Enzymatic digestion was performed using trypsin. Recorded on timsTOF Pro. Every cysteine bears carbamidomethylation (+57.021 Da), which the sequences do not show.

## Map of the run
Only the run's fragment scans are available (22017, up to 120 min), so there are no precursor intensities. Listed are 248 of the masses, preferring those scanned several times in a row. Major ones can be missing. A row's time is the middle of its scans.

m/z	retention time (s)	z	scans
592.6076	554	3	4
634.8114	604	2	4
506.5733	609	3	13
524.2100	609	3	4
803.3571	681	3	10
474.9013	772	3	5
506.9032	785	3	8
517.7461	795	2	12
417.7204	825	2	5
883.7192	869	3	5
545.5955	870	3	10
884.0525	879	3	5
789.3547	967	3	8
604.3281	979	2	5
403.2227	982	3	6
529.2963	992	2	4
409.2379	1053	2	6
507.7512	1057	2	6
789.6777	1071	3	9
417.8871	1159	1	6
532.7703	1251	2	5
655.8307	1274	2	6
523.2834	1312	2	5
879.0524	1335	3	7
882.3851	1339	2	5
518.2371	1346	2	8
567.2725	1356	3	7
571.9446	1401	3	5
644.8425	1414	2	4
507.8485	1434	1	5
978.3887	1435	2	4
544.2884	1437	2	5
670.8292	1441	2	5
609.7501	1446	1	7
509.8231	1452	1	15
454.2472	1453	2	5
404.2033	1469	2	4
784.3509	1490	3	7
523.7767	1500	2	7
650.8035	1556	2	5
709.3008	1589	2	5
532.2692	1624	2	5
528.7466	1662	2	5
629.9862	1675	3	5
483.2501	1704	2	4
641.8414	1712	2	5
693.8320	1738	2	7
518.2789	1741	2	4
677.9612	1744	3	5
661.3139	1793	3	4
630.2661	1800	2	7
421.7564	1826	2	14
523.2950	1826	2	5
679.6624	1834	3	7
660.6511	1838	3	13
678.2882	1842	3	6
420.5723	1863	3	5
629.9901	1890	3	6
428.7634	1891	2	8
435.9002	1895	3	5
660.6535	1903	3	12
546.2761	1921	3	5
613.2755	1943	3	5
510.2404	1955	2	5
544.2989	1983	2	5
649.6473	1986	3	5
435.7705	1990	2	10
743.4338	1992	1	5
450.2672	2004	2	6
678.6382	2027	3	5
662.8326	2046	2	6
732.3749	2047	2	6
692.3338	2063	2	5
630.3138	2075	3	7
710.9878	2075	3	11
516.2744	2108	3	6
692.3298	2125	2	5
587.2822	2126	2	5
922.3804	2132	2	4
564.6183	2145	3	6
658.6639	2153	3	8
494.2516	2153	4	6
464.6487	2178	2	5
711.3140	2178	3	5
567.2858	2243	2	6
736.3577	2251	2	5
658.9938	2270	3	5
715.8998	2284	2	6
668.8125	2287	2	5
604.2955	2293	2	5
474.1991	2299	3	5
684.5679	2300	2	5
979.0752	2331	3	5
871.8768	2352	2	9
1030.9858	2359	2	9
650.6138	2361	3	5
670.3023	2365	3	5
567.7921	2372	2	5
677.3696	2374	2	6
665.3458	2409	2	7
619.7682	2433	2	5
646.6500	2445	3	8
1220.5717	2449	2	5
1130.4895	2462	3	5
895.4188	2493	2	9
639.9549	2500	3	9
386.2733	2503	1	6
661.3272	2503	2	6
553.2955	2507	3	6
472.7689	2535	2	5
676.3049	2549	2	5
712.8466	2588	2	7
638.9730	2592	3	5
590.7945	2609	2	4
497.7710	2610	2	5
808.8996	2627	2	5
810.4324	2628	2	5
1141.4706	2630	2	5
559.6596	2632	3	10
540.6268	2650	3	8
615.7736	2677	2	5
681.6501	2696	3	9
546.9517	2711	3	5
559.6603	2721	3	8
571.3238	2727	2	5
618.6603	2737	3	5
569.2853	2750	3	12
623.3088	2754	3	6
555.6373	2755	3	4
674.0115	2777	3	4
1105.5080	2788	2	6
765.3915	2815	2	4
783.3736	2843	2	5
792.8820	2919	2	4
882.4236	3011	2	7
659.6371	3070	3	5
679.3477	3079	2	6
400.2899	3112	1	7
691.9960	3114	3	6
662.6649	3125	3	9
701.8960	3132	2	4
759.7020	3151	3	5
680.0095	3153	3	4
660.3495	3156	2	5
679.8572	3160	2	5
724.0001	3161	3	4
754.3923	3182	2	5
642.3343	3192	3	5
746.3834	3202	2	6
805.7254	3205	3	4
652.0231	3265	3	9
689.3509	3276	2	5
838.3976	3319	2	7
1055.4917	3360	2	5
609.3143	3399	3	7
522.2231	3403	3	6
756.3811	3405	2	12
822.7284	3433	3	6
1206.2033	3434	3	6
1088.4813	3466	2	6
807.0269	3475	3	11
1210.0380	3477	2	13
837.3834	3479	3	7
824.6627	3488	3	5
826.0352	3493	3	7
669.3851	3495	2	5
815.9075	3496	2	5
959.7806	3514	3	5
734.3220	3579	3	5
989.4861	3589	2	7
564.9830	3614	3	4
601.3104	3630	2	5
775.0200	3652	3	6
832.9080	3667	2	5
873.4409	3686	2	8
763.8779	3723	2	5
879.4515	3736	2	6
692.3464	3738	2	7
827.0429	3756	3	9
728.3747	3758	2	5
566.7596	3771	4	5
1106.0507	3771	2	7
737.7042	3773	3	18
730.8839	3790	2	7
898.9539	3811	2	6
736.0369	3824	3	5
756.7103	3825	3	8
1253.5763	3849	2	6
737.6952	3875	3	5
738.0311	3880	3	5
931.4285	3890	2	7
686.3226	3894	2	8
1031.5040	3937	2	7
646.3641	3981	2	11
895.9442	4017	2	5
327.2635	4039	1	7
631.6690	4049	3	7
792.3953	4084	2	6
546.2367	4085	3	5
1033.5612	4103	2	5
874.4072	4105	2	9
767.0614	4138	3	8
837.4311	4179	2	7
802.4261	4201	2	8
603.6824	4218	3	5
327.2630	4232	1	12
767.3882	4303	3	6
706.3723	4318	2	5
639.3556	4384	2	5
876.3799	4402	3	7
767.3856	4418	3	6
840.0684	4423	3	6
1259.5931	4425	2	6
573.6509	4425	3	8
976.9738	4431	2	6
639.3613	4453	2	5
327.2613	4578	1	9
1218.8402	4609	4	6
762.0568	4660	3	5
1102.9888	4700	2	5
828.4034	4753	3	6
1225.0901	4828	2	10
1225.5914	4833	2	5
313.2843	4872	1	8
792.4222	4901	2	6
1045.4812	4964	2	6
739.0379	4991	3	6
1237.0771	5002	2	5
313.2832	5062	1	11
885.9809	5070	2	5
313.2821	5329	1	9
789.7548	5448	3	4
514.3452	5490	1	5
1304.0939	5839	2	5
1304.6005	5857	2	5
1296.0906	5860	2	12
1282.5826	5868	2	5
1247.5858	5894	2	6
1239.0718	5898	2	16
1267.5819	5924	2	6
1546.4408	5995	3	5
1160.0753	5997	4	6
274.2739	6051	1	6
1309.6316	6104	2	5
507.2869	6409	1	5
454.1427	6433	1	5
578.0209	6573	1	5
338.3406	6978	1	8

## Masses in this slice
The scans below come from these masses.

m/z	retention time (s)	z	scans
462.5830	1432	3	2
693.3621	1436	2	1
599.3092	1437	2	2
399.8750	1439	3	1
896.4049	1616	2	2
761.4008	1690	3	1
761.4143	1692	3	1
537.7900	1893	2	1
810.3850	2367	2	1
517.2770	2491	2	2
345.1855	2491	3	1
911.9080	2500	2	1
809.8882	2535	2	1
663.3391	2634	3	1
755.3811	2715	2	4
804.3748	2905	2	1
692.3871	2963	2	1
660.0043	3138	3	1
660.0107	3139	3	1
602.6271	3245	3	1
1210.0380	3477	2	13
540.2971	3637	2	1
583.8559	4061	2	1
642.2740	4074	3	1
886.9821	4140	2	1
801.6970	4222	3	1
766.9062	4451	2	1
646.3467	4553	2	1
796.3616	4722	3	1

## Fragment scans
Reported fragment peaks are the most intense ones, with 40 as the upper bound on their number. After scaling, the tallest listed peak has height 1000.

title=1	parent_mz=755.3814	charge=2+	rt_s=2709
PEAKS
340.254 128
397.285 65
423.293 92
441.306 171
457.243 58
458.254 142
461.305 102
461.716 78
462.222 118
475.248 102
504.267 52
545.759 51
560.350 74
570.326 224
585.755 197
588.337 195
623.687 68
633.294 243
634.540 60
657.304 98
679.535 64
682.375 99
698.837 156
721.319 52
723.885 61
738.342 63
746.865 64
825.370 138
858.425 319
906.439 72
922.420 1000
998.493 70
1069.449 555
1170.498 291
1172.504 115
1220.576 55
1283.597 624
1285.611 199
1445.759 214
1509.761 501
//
Rank 1: LILTM[+15.9949]PSSM[+15.9949]SIER
Posterior probability: 99%
Fragment assignments: 340.254 [b3], 423.293 [b4-H2O], 441.306 [b4], 461.716 [y8(2+)], 504.267 [y4], 570.326 [b5-H2O], 585.755 [y10(2+)], 588.337 [b5], 633.294 [y5-H2O], 698.837 [y12(2+)], 721.319 [y6-NH3], 738.342 [y6], 746.865 [precursor-NH3(2+)], 825.370 [y7], 858.425 [y8-CH4SO], 922.420 [y8], 1069.449 [y9], 1170.498 [y10], 1283.597 [y11], 1509.761 [precursor]

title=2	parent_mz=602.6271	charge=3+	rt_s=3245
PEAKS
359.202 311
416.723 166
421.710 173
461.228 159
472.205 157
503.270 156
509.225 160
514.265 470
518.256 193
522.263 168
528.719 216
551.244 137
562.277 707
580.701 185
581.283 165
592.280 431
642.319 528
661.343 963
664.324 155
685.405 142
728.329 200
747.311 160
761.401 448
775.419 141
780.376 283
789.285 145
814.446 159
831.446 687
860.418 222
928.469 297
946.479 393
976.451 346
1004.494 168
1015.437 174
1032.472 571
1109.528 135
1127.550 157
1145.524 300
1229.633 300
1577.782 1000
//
Rank 1: DIERQFADGLVTQGEK
Posterior probability: 90%
Fragment assignments: 421.710 [b7-H2O(2+)], 461.228 [y4], 503.270 [int RQFA], 514.265 [b4], 562.277 [y5], 642.319 [b5], 661.343 [y6], 664.324 [b12-H2O(2+)], 780.376 [y14-H2O(2+)], 814.446 [y8-NH3], 831.446 [y8], 860.418 [b7], 928.469 [y9-H2O], 946.479 [y9], 1015.437 [b9-NH3], 1032.472 [b9], 1127.550 [b10-H2O], 1577.782 [y14]

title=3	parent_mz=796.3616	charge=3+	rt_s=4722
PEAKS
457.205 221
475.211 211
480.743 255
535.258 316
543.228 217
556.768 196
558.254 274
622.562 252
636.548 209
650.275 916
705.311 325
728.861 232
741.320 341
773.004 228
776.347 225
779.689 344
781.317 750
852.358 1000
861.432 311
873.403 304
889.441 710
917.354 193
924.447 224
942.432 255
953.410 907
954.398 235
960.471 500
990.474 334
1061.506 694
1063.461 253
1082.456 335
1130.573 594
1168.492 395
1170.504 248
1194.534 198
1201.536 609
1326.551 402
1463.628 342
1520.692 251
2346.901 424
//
Rank 1: AQGEAFTALATSASQTAMDEMQK
Posterior probability: 99%
Fragment assignments: 457.205 [b5], 535.258 [y4], 650.275 [y5], 705.311 [b7], 741.320 [y14-NH3(2+)], 776.347 [b8], 781.317 [y6], 852.358 [y7], 889.441 [b9], 953.410 [y8], 960.471 [b10], 1061.506 [b11], 1063.461 [y9-H2O], 1168.492 [y10], 1326.551 [y12]

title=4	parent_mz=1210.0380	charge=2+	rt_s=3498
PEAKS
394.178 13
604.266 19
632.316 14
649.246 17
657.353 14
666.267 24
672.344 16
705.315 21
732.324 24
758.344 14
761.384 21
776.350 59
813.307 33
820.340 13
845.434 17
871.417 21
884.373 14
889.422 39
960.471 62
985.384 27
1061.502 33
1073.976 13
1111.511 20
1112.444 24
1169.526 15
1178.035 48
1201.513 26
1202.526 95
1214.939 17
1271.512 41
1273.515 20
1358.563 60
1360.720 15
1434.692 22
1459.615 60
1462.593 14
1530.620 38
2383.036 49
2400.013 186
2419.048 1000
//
Relative to scan 3, the neutral mass is about 32.00 Da heavier. The peaks in common include that scan's b7, b8, b9, b10 and b11. Moved by the same mass: scan 3's y6 to 813.307, y12 to 1358.563.
Rank 1: AQGEAFTALATSASQTAM[+15.9949]DEM[+15.9949]QK
Posterior probability: 90%
Fragment assignments: 604.266 [b6], 649.246 [y5-NH3], 666.267 [y5], 705.315 [b7], 758.344 [b8-H2O], 776.350 [b8], 813.307 [y6], 820.340 [y7-CH4SO], 871.417 [b9-H2O], 889.422 [b9], 960.471 [b10], 985.384 [y8], 1061.502 [b11], 1178.035 [precursor-CH4SO(2+)], 1201.513 [precursor-NH3(2+)], 1271.512 [y11], 1358.563 [y12], 1434.692 [b15], 1459.615 [y13], 1530.620 [y14], 2419.048 [precursor]

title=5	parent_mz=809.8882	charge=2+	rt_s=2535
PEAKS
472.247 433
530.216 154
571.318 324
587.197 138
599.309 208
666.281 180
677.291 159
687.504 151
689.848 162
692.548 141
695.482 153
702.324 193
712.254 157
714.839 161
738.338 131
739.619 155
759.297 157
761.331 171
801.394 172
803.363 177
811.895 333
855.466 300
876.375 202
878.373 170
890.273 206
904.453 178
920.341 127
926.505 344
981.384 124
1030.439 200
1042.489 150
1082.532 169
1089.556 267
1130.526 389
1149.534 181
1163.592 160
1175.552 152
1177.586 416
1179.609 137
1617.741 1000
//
Rank 1: NEAQSYANGIVPEAR
Posterior probability: 90%
Fragment assignments: 472.247 [y4], 530.216 [b5], 571.318 [y5], 801.394 [precursor-NH3(2+)], 855.466 [y8], 878.373 [b8], 926.505 [y9], 1030.439 [b10-H2O], 1089.556 [y10], 1130.526 [b11-NH3]

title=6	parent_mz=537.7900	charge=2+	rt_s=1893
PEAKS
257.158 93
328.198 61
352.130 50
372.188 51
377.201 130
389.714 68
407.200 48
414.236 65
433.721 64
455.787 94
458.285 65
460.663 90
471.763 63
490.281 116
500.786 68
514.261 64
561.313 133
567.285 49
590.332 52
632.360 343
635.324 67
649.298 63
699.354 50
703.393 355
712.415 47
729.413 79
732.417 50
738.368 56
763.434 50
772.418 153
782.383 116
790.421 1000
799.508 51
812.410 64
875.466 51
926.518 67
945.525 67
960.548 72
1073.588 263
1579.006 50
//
Rank 1: GGGLSAAALTEK
Posterior probability: 99%
Fragment assignments: 372.188 [b5], 377.201 [y3], 471.763 [y10-H2O(2+)], 490.281 [y4], 514.261 [b7], 567.285 [b8-H2O], 632.360 [y6], 703.393 [y7], 772.418 [y8-H2O], 790.421 [y8], 960.548 [y10]

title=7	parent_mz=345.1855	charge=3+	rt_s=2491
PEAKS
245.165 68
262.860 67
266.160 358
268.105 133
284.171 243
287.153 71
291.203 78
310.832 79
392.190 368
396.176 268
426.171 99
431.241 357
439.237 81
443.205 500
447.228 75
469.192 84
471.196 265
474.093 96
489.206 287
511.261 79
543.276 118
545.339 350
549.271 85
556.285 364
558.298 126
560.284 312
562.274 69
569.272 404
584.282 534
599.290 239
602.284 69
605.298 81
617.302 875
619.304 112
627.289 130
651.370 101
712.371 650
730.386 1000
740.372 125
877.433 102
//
Rank 1: VGFLGEFHK
Posterior probability: 99%
Fragment assignments: 266.160 [y2-H2O], 284.171 [y2], 431.241 [y3], 439.237 [y7(2+)], 471.196 [int GEFH], 560.284 [y4], 599.290 [y5-H2O], 617.302 [y5], 712.371 [y6-H2O], 730.386 [y6]

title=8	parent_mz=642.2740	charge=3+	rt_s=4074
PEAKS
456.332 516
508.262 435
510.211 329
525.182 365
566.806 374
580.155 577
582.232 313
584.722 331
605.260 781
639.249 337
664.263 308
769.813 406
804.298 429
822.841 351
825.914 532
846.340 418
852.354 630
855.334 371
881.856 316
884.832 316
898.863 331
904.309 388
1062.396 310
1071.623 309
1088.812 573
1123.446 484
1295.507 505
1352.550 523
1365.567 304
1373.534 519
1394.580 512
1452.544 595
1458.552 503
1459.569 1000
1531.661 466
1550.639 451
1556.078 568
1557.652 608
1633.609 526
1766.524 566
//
Rank 1: unidentified

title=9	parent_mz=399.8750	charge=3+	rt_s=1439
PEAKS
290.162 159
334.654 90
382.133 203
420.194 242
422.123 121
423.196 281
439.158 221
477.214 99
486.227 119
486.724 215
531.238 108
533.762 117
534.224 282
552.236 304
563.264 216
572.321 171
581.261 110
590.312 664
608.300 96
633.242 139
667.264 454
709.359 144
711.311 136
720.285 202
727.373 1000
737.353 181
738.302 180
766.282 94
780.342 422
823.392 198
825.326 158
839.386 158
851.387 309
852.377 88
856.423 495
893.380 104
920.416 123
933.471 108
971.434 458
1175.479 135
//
Rank 1: LIDEHGLDASK
Posterior probability: 90%
Fragment assignments: 382.133 [int DEH], 420.194 [y8-NH3(2+)], 423.196 [int HGLD], 439.158 [int DEHG], 477.214 [y9-H2O(2+)], 486.227 [y9(2+)], 533.762 [y10-H2O(2+)], 590.312 [y6], 608.300 [b5], 709.359 [y7-H2O], 727.373 [y7], 839.386 [y8-NH3], 856.423 [y8], 971.434 [y9]

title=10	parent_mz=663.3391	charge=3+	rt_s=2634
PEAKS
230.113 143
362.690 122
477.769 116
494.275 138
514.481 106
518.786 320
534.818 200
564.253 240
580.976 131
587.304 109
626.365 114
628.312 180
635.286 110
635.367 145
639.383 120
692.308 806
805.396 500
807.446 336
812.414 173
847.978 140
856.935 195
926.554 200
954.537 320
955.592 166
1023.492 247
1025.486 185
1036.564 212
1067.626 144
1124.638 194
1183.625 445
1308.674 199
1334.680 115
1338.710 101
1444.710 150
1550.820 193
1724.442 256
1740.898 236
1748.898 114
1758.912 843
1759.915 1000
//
Rank 1: TQPAKQPTLAFIGAGNM[+15.9949]AR
Posterior probability: 90%
Fragment assignments: 230.113 [b2], 518.786 [b10(2+)], 564.253 [y5], 628.312 [y7-CH4SO], 635.286 [y6], 692.308 [y7], 805.396 [y8], 1023.492 [y10], 1036.564 [b10], 1183.625 [b11], 1334.680 [y13], 1444.710 [y14-H2O], 1740.898 [y17-H2O], 1758.912 [y17], 1759.915 [y17 isotope]

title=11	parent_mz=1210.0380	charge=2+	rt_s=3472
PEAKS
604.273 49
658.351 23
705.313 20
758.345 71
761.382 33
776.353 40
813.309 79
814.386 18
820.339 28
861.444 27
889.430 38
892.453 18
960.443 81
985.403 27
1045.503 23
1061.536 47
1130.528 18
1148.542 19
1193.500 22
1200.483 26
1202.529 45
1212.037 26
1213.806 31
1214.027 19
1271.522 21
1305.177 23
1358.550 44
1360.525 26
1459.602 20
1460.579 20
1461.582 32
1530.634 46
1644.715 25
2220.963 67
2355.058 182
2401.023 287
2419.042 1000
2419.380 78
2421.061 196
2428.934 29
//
The same precursor as scan 4 and at about the same time. The peaks in common include scan 4's b8, b9, y6, y8, y11, y12, y13 and y14.
Rank 1: AQGEAFTALATSASQTAM[+15.9949]DEM[+15.9949]QK
Posterior probability: 90%
Fragment assignments: 604.273 [b6], 705.313 [b7], 758.345 [b8-H2O], 776.353 [b8], 813.309 [y6], 861.444 [a9], 889.430 [b9], 985.403 [y8], 1061.536 [b11], 1130.528 [b12-H2O], 1148.542 [b12], 1200.483 [y10], 1271.522 [y11], 1358.550 [y12], 1459.602 [y13], 1530.634 [y14]

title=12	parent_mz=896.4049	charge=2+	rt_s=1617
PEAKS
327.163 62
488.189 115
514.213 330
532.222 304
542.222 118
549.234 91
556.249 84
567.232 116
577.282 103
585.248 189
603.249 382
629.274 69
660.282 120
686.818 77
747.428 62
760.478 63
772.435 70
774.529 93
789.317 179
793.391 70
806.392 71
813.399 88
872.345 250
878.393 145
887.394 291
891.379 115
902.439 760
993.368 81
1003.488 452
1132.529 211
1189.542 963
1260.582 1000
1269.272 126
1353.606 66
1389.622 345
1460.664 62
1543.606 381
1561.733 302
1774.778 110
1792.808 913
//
Rank 1: ETTAEAGETPEVETAEK
Posterior probability: 99%
Fragment assignments: 514.213 [b5-H2O], 532.222 [b5], 577.282 [y5], 585.248 [b6-H2O], 603.249 [b6], 660.282 [b7], 686.818 [y13-NH3(2+)], 789.317 [b8], 872.345 [b9-H2O], 887.394 [precursor-H2O(2+)], 902.439 [y8], 1003.488 [y9], 1132.529 [y10], 1189.542 [y11], 1260.582 [y12], 1389.622 [y13], 1460.664 [y14], 1561.733 [y15]

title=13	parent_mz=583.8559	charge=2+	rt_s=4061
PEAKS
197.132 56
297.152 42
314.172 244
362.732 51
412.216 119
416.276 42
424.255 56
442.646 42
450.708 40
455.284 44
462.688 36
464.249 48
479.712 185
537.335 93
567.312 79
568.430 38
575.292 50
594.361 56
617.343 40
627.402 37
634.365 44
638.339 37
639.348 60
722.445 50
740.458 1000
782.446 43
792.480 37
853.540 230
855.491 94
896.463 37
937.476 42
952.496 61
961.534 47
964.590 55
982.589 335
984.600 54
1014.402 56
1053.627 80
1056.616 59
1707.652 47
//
Rank 1: LAEIPNIVGIK
Posterior probability: 99%
Fragment assignments: 314.172 [b3], 416.276 [y4], 424.255 [int PNIV], 638.339 [b6], 740.458 [y7], 853.540 [y8], 964.590 [y9-H2O], 982.589 [y9], 1053.627 [y10]

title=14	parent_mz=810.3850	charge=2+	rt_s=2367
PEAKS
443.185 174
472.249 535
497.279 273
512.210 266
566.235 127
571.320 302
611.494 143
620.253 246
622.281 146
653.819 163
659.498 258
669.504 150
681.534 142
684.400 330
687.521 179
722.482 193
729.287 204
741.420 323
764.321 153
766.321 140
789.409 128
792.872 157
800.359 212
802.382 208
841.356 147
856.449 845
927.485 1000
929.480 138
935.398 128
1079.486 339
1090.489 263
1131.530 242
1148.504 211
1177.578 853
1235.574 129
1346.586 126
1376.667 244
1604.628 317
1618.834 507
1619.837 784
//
Against scan 5, this peptide measures about 0.99 Da heavier. The peaks in common include scan 5's y4 and y5. Shifted by that mass: that scan's y8 to 856.449, y9 to 927.485.
Rank 1: NEAQSYAN[+0.9840]GIVPEAR
Posterior probability: 99%
Fragment assignments: 443.185 [b4], 472.249 [y4], 512.210 [b5-H2O], 571.320 [y5], 684.400 [y6], 741.420 [y7], 764.321 [b7], 856.449 [y8], 927.485 [y9], 1148.504 [b11], 1177.578 [y11], 1376.667 [y13]

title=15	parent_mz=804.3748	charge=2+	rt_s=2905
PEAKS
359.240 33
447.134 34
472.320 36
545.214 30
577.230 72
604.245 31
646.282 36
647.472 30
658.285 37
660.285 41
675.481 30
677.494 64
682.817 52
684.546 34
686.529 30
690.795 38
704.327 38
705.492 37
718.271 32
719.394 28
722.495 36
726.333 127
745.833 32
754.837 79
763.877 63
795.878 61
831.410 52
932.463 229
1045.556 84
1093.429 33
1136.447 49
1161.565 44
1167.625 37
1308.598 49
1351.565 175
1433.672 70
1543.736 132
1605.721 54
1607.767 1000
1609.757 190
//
Rank 1: VGSGM[+15.9949]DITDEDIIAR
Posterior probability: 99%
Fragment assignments: 359.240 [y3], 472.320 [y4], 658.285 [b7-H2O], 682.817 [y12(2+)], 726.333 [y13(2+)], 745.833 [y14-H2O(2+)], 754.837 [y14(2+)], 795.878 [precursor-NH3(2+)], 831.410 [y7], 932.463 [y8], 1045.556 [y9], 1136.447 [b11], 1433.672 [b14]

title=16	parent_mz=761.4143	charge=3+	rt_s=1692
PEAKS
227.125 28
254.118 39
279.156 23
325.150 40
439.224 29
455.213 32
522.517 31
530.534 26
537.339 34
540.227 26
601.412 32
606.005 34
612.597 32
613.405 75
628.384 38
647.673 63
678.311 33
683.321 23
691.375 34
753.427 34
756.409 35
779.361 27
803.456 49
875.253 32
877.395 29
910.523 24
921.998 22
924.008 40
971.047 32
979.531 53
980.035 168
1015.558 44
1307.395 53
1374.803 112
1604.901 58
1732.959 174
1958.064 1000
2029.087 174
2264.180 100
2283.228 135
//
Rank 1: [-17.0265]-QAAAPQQTEAPAPKPAEAKPVAK
Posterior probability: 90%
Fragment assignments: 254.118 [b3], 325.150 [b4], 613.405 [y6], 678.311 [b7], 779.361 [b8], 910.523 [y9], 921.998 [y18-H2O(2+)], 979.531 [y19(2+)], 1374.803 [y14], 1604.901 [y16], 1732.959 [y17], 1958.064 [y19], 2029.087 [y20]

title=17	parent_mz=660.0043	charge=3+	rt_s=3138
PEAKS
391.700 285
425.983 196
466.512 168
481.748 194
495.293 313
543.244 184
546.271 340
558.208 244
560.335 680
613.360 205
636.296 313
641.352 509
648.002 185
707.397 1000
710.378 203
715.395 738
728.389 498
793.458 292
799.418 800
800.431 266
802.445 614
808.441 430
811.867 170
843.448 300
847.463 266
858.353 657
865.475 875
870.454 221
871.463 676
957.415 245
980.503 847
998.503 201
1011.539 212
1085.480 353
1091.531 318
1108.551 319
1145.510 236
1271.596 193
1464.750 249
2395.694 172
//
Rank 1: LRELESAAQDGTFAQLTK
Posterior probability: 99%
Fragment assignments: 391.700 [b7-NH3(2+)], 481.748 [y9-H2O(2+)], 495.293 [b4-NH3], 546.271 [y10-NH3(2+)], 560.335 [y5], 613.360 [a5], 636.296 [b12(2+)], 641.352 [b5], 707.397 [y6], 710.378 [b6-H2O], 728.389 [b6], 799.418 [b7], 808.441 [y7], 847.463 [y8-H2O], 865.475 [y8], 870.454 [b8], 980.503 [y9], 998.503 [b9], 1091.531 [y10-NH3], 1108.551 [y10], 1271.596 [b12]

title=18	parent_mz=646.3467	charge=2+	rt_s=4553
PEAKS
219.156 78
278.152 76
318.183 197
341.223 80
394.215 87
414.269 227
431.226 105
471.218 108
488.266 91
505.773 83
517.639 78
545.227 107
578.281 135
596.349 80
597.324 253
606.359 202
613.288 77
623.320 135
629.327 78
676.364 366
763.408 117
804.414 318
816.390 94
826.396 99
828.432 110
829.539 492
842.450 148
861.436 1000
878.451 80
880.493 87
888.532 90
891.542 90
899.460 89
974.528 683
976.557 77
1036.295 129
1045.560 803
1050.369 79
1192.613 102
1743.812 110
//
Rank 1: VFALGQFDPIGK
Posterior probability: 99%
Fragment assignments: 318.183 [b3], 414.269 [y4], 431.226 [y8(2+)], 676.364 [y6], 763.408 [b7], 804.414 [y7], 861.436 [y8], 878.451 [b8], 974.528 [y9], 1045.560 [y10], 1192.613 [y11]

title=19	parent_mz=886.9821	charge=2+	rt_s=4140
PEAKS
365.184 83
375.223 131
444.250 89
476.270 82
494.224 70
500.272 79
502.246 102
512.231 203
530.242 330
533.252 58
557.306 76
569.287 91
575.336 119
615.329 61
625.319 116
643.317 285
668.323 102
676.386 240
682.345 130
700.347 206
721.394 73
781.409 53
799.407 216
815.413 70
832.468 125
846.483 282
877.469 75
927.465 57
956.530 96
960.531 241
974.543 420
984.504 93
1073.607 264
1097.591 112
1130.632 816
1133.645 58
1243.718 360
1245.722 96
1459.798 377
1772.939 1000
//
Rank 1: EALSEIGVQGITVTEVK
Posterior probability: 99%
Fragment assignments: 375.223 [y3], 476.270 [y4], 502.246 [a5], 512.231 [b5-H2O], 530.242 [b5], 557.306 [y11-NH3(2+)], 575.336 [y5], 615.329 [a6], 625.319 [b6-H2O], 643.317 [b6], 676.386 [y6], 682.345 [b7-H2O], 700.347 [b7], 721.394 [y14-H2O(2+)], 781.409 [b8-H2O], 799.407 [b8], 846.483 [y8], 927.465 [b9], 956.530 [y9-H2O], 974.543 [y9], 984.504 [b10], 1073.607 [y10], 1097.591 [b11], 1130.632 [y11], 1243.718 [y12], 1459.798 [y14]

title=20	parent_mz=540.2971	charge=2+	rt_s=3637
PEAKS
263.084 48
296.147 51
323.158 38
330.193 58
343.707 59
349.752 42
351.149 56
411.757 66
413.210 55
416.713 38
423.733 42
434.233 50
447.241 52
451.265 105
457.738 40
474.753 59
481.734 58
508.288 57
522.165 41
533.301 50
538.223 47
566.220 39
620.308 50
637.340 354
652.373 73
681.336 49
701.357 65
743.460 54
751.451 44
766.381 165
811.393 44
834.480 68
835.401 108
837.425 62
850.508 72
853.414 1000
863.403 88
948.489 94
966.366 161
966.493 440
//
Rank 1: LLSEWYIR
Posterior probability: 75%
Other candidates: LLSEWYLR, probability 20%
I/L variants: identical fragment masses.
Fragment assignments, assuming the first: 434.233 [y3-NH3], 451.265 [y3], 566.220 [int SEWY], 620.308 [y4-NH3], 637.340 [y4], 766.381 [y5], 835.401 [y6-H2O], 853.414 [y6], 948.489 [y7-H2O], 966.493 [y7]

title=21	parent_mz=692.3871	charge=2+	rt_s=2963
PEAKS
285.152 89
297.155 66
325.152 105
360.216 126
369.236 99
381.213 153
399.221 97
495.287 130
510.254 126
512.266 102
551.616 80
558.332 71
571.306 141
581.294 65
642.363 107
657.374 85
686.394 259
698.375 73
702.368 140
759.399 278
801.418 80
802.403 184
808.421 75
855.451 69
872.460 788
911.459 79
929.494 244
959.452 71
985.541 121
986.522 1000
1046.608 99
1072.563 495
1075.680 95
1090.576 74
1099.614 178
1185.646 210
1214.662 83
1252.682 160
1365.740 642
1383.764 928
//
Rank 1: TPLSIADQAQLAR
Posterior probability: 99%
Fragment assignments: 381.213 [b4-H2O], 399.221 [b4], 558.332 [y5], 686.394 [y6], 698.375 [b7], 801.418 [y7], 808.421 [b8-H2O], 872.460 [y8], 985.541 [y9], 1072.563 [y10], 1185.646 [y11]

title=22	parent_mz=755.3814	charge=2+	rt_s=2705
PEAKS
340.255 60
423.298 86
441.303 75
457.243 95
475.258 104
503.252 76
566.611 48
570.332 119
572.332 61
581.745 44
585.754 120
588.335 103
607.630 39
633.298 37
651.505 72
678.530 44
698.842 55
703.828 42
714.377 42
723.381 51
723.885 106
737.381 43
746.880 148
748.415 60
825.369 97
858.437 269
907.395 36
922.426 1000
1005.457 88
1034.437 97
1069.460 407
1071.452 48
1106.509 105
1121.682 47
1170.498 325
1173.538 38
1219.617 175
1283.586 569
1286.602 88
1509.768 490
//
The same precursor as scan 1 and at about the same time. Shared peaks include scan 1's b5, y7, y8, y9, y10, y10(2+), y11 and y12(2+).
Rank 1: LILTM[+15.9949]PSSM[+15.9949]SIER
Posterior probability: 99%
Fragment assignments: 340.255 [b3], 423.298 [b4-H2O], 441.303 [b4], 570.332 [b5-H2O], 585.754 [y10(2+)], 588.335 [b5], 633.298 [y5-H2O], 698.842 [y12(2+)], 723.381 [precursor-CH4SO(2+)], 746.880 [precursor-NH3(2+)], 825.369 [y7], 922.426 [y8], 1005.457 [y9-CH4SO], 1069.460 [y9], 1106.509 [y10-CH4SO], 1170.498 [y10], 1283.586 [y11]

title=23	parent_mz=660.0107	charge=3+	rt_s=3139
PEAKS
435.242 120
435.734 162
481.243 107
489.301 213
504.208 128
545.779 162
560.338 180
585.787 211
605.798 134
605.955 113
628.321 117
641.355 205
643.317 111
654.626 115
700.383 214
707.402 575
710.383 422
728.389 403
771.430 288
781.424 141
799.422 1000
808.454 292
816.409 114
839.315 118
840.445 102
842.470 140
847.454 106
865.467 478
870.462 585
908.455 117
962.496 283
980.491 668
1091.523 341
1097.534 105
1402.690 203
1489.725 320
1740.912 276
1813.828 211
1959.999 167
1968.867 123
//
Same precursor as scan 17 and at about the same time. The peaks in common include scan 17's b6, b7, b8, y5, y6, y7, y8 and y9.
Rank 1: LRELESAAQDGTFAQLTK
Posterior probability: 99%
Fragment assignments: 435.734 [b8(2+)], 489.301 [y4], 545.779 [y10-H2O(2+)], 560.338 [y5], 585.787 [b11(2+)], 641.355 [b5], 707.402 [y6], 710.383 [b6-H2O], 728.389 [b6], 771.430 [a7], 781.424 [b7-H2O], 799.422 [b7], 808.454 [y7], 842.470 [a8], 847.454 [y8-H2O], 865.467 [y8], 870.462 [b8], 962.496 [y9-H2O], 980.491 [y9], 1091.523 [y10-NH3], 1489.725 [b14]

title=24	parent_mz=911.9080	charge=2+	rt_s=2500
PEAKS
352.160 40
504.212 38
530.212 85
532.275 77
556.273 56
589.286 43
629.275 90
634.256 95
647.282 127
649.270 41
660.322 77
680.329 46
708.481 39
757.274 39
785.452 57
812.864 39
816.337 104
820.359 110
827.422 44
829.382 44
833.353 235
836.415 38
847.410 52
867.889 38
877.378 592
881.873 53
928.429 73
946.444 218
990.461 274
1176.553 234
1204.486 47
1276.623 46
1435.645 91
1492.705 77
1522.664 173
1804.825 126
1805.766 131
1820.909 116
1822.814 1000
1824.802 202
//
Rank 1: AQTSCVWLGCGAEGGAAK
Posterior probability: 90%
Fragment assignments: 530.212 [b5-H2O], 532.275 [y6], 629.275 [b6-H2O], 647.282 [b6], 660.322 [y8], 816.337 [b7-NH3], 820.359 [y9], 833.353 [b7], 867.889 [y17-NH3(2+)], 877.378 [y10], 928.429 [b8-H2O], 946.444 [b8], 990.461 [y11], 1176.553 [y12], 1435.645 [y14], 1522.664 [y15], 1822.814 [precursor]

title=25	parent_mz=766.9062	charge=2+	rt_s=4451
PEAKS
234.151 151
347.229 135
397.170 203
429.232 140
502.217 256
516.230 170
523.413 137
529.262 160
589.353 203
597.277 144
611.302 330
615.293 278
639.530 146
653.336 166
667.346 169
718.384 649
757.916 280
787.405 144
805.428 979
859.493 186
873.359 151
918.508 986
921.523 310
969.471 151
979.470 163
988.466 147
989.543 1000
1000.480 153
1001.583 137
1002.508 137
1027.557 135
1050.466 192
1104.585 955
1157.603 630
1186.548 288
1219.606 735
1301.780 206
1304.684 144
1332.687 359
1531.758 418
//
Rank 1: VTIDDALSEEILSK
Posterior probability: 99%
Fragment assignments: 347.229 [y3], 429.232 [b4], 589.353 [y5], 597.277 [b6-H2O], 615.293 [b6], 718.384 [y6], 757.916 [precursor-H2O(2+)], 787.405 [y7-H2O], 805.428 [y7], 918.508 [y8], 989.543 [y9], 1104.585 [y10], 1219.606 [y11], 1332.687 [y12]

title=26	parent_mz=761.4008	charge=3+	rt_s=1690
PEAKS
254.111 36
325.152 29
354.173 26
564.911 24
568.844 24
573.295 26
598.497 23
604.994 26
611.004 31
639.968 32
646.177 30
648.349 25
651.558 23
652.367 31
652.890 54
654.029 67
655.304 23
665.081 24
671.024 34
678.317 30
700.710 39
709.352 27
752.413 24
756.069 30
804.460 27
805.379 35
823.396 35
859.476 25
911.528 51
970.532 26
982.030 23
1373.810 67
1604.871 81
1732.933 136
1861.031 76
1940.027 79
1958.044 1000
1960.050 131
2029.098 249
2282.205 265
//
Same precursor as scan 16 and at about the same time. The peaks in common include scan 16's b3, b4, b7, y16, y17, y19 and y20.
Rank 1: [-17.0265]-QAAAPQQTEAPAPKPAEAKPVAK
Posterior probability: 60%
Fragment assignments: 254.111 [b3], 325.152 [b4], 354.173 [int PQQ], 655.304 [int PQQTEA], 678.317 [b7], 700.710 [y21(3+)], 752.413 [y15(2+)], 970.532 [y19-H2O(2+)], 1604.871 [y16], 1732.933 [y17], 1861.031 [y18], 1940.027 [y19-H2O], 1958.044 [y19], 2029.098 [y20], 2282.205 [precursor]

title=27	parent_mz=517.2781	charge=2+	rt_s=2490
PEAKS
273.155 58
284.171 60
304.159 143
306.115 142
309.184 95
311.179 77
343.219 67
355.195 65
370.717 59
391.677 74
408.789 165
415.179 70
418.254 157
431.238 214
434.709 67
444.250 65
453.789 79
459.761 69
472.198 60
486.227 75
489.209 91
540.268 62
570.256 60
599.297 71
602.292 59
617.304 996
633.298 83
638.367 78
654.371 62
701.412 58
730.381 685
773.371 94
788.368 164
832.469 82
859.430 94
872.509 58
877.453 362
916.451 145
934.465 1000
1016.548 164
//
The same neutral mass as scan 7, in a different charge state and at about the same time. Shared peaks include scan 7's y2, y3, y5 and y6.
Rank 1: VGFLGEFHK
Posterior probability: 99%
Fragment assignments: 284.171 [y2], 431.238 [y3], 599.297 [y5-H2O], 617.304 [y5], 730.381 [y6], 859.430 [y7-H2O], 877.453 [y7], 916.451 [y8-H2O], 934.465 [y8]

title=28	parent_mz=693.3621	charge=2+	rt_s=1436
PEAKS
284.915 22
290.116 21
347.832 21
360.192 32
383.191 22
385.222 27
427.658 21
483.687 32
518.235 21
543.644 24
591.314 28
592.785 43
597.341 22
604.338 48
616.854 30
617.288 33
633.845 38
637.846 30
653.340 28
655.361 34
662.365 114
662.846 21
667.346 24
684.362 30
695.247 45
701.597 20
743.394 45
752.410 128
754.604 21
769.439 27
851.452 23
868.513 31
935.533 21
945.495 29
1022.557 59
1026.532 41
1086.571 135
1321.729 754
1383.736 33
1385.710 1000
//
Rank 1: AIDAM[+15.9949]VPVGRGQR
Posterior probability: 90%
Fragment assignments: 360.192 [y3], 385.222 [y7(2+)], 518.235 [b5], 592.785 [y11-NH3(2+)], 617.288 [b6], 655.361 [y6-NH3], 684.362 [precursor-H2O(2+)], 752.410 [y7-NH3], 769.439 [y7], 868.513 [y8], 1026.532 [b10], 1086.571 [y10]

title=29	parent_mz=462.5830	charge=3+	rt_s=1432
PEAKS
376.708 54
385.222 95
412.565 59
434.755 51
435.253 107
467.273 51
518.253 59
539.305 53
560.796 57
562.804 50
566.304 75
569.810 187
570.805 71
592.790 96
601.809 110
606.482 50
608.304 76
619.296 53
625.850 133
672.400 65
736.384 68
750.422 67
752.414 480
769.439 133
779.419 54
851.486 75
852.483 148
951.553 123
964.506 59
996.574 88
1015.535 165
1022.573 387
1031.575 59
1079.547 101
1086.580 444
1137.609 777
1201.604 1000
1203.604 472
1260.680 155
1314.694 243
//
The same neutral mass as scan 28, at another charge and at about the same time. Recurring here: scan 28's y7, y7(2+) and y10.
Rank 1: AIDAM[+15.9949]VPVGRGQR
Posterior probability: 99%
Fragment assignments: 376.708 [y7-NH3(2+)], 385.222 [y7(2+)], 434.755 [y8(2+)], 467.273 [int PVGRG], 592.790 [y11-NH3(2+)], 672.400 [y6], 752.414 [y7-NH3], 769.439 [y7], 851.486 [y8-NH3], 1015.535 [y9], 1022.573 [y10-CH4SO], 1086.580 [y10], 1137.609 [y11-CH4SO], 1201.604 [y11], 1314.694 [y12]

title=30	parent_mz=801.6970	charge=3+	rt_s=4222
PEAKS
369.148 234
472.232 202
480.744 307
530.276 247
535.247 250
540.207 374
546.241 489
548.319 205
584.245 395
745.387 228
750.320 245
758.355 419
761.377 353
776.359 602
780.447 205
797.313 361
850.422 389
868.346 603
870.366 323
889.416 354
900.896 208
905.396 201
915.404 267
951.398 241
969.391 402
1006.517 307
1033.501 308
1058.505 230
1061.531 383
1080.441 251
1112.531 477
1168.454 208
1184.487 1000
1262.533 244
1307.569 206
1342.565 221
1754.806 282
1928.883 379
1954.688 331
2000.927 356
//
Against scan 4, the neutral mass is about 15.99 Da lighter. The peaks in common include that scan's b8. Moved by the same mass: scan 4's y6 to 797.313, y8 to 969.391, y12 to 1342.565.
Rank 1: AQGEAFTALATSASQTAM[+15.9949]DEMQK
Posterior probability: 75%
Other candidates: AQGEAFTALATSASQTAMDEM[+15.9949]QK, probability 15%
Same sequence; the site is what is uncertain.
Fragment assignments, assuming the first: 535.247 [y4], 584.245 [y10-NH3(2+)], 758.355 [b8-H2O], 776.359 [b8], 797.313 [y6], 868.346 [y7], 905.396 [y8-CH4SO], 951.398 [y8-H2O], 969.391 [y8], 1061.531 [b11], 1080.441 [y9-NH3], 1184.487 [y10], 1342.565 [y12], 1928.883 [y18-H2O], 2000.927 [y19-NH3]

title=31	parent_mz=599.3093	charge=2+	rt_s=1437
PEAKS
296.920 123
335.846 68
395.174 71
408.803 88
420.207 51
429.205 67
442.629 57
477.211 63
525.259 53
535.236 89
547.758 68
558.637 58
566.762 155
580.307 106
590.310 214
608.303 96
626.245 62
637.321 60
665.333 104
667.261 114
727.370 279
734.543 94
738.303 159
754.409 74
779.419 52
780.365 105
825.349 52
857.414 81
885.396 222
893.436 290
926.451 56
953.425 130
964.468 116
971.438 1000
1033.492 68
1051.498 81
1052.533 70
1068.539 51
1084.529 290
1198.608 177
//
The same neutral mass as scan 9, at another charge and at about the same time. The peaks in common include scan 9's b5, y6, y7 and y9.
Rank 1: LIDEHGLDASK
Posterior probability: 99%
Fragment assignments: 420.207 [y4], 477.211 [y9-H2O(2+)], 580.307 [a5], 590.310 [y6], 608.303 [b5], 665.333 [b6], 727.370 [y7], 893.436 [b8], 953.425 [y9-H2O], 964.468 [b9], 971.438 [y9], 1033.492 [b10-H2O], 1051.498 [b10], 1084.529 [y10]

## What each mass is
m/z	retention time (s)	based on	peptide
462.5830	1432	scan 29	AIDAM[+15.9949]VPVGRGQR
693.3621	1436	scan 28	AIDAM[+15.9949]VPVGRGQR
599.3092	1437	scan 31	LIDEHGLDASK
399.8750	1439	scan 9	LIDEHGLDASK
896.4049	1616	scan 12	ETTAEAGETPEVETAEK
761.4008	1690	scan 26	[-17.0265]-QAAAPQQTEAPAPKPAEAKPVAK (uncertain)
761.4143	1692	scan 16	[-17.0265]-QAAAPQQTEAPAPKPAEAKPVAK
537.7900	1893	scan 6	GGGLSAAALTEK
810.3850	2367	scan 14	NEAQSYAN[+0.9840]GIVPEAR
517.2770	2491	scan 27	VGFLGEFHK
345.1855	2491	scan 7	VGFLGEFHK
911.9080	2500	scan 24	AQTSCVWLGCGAEGGAAK
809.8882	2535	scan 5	NEAQSYANGIVPEAR
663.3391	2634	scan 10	TQPAKQPTLAFIGAGNM[+15.9949]AR
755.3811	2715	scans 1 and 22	LILTM[+15.9949]PSSM[+15.9949]SIER
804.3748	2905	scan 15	VGSGM[+15.9949]DITDEDIIAR
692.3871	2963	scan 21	TPLSIADQAQLAR
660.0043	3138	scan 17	LRELESAAQDGTFAQLTK
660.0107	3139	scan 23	LRELESAAQDGTFAQLTK
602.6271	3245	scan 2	DIERQFADGLVTQGEK
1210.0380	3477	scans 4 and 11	AQGEAFTALATSASQTAM[+15.9949]DEM[+15.9949]QK
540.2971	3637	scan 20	LLSEWYIR (I or L uncertain)
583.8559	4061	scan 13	LAEIPNIVGIK
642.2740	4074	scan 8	unassigned
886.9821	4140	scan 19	EALSEIGVQGITVTEVK
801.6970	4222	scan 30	AQGEAFTALATSASQTAM[+15.9949]DEMQK (site uncertain)
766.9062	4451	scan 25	VTIDDALSEEILSK
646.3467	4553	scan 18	VFALGQFDPIGK
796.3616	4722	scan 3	AQGEAFTALATSASQTAMDEMQK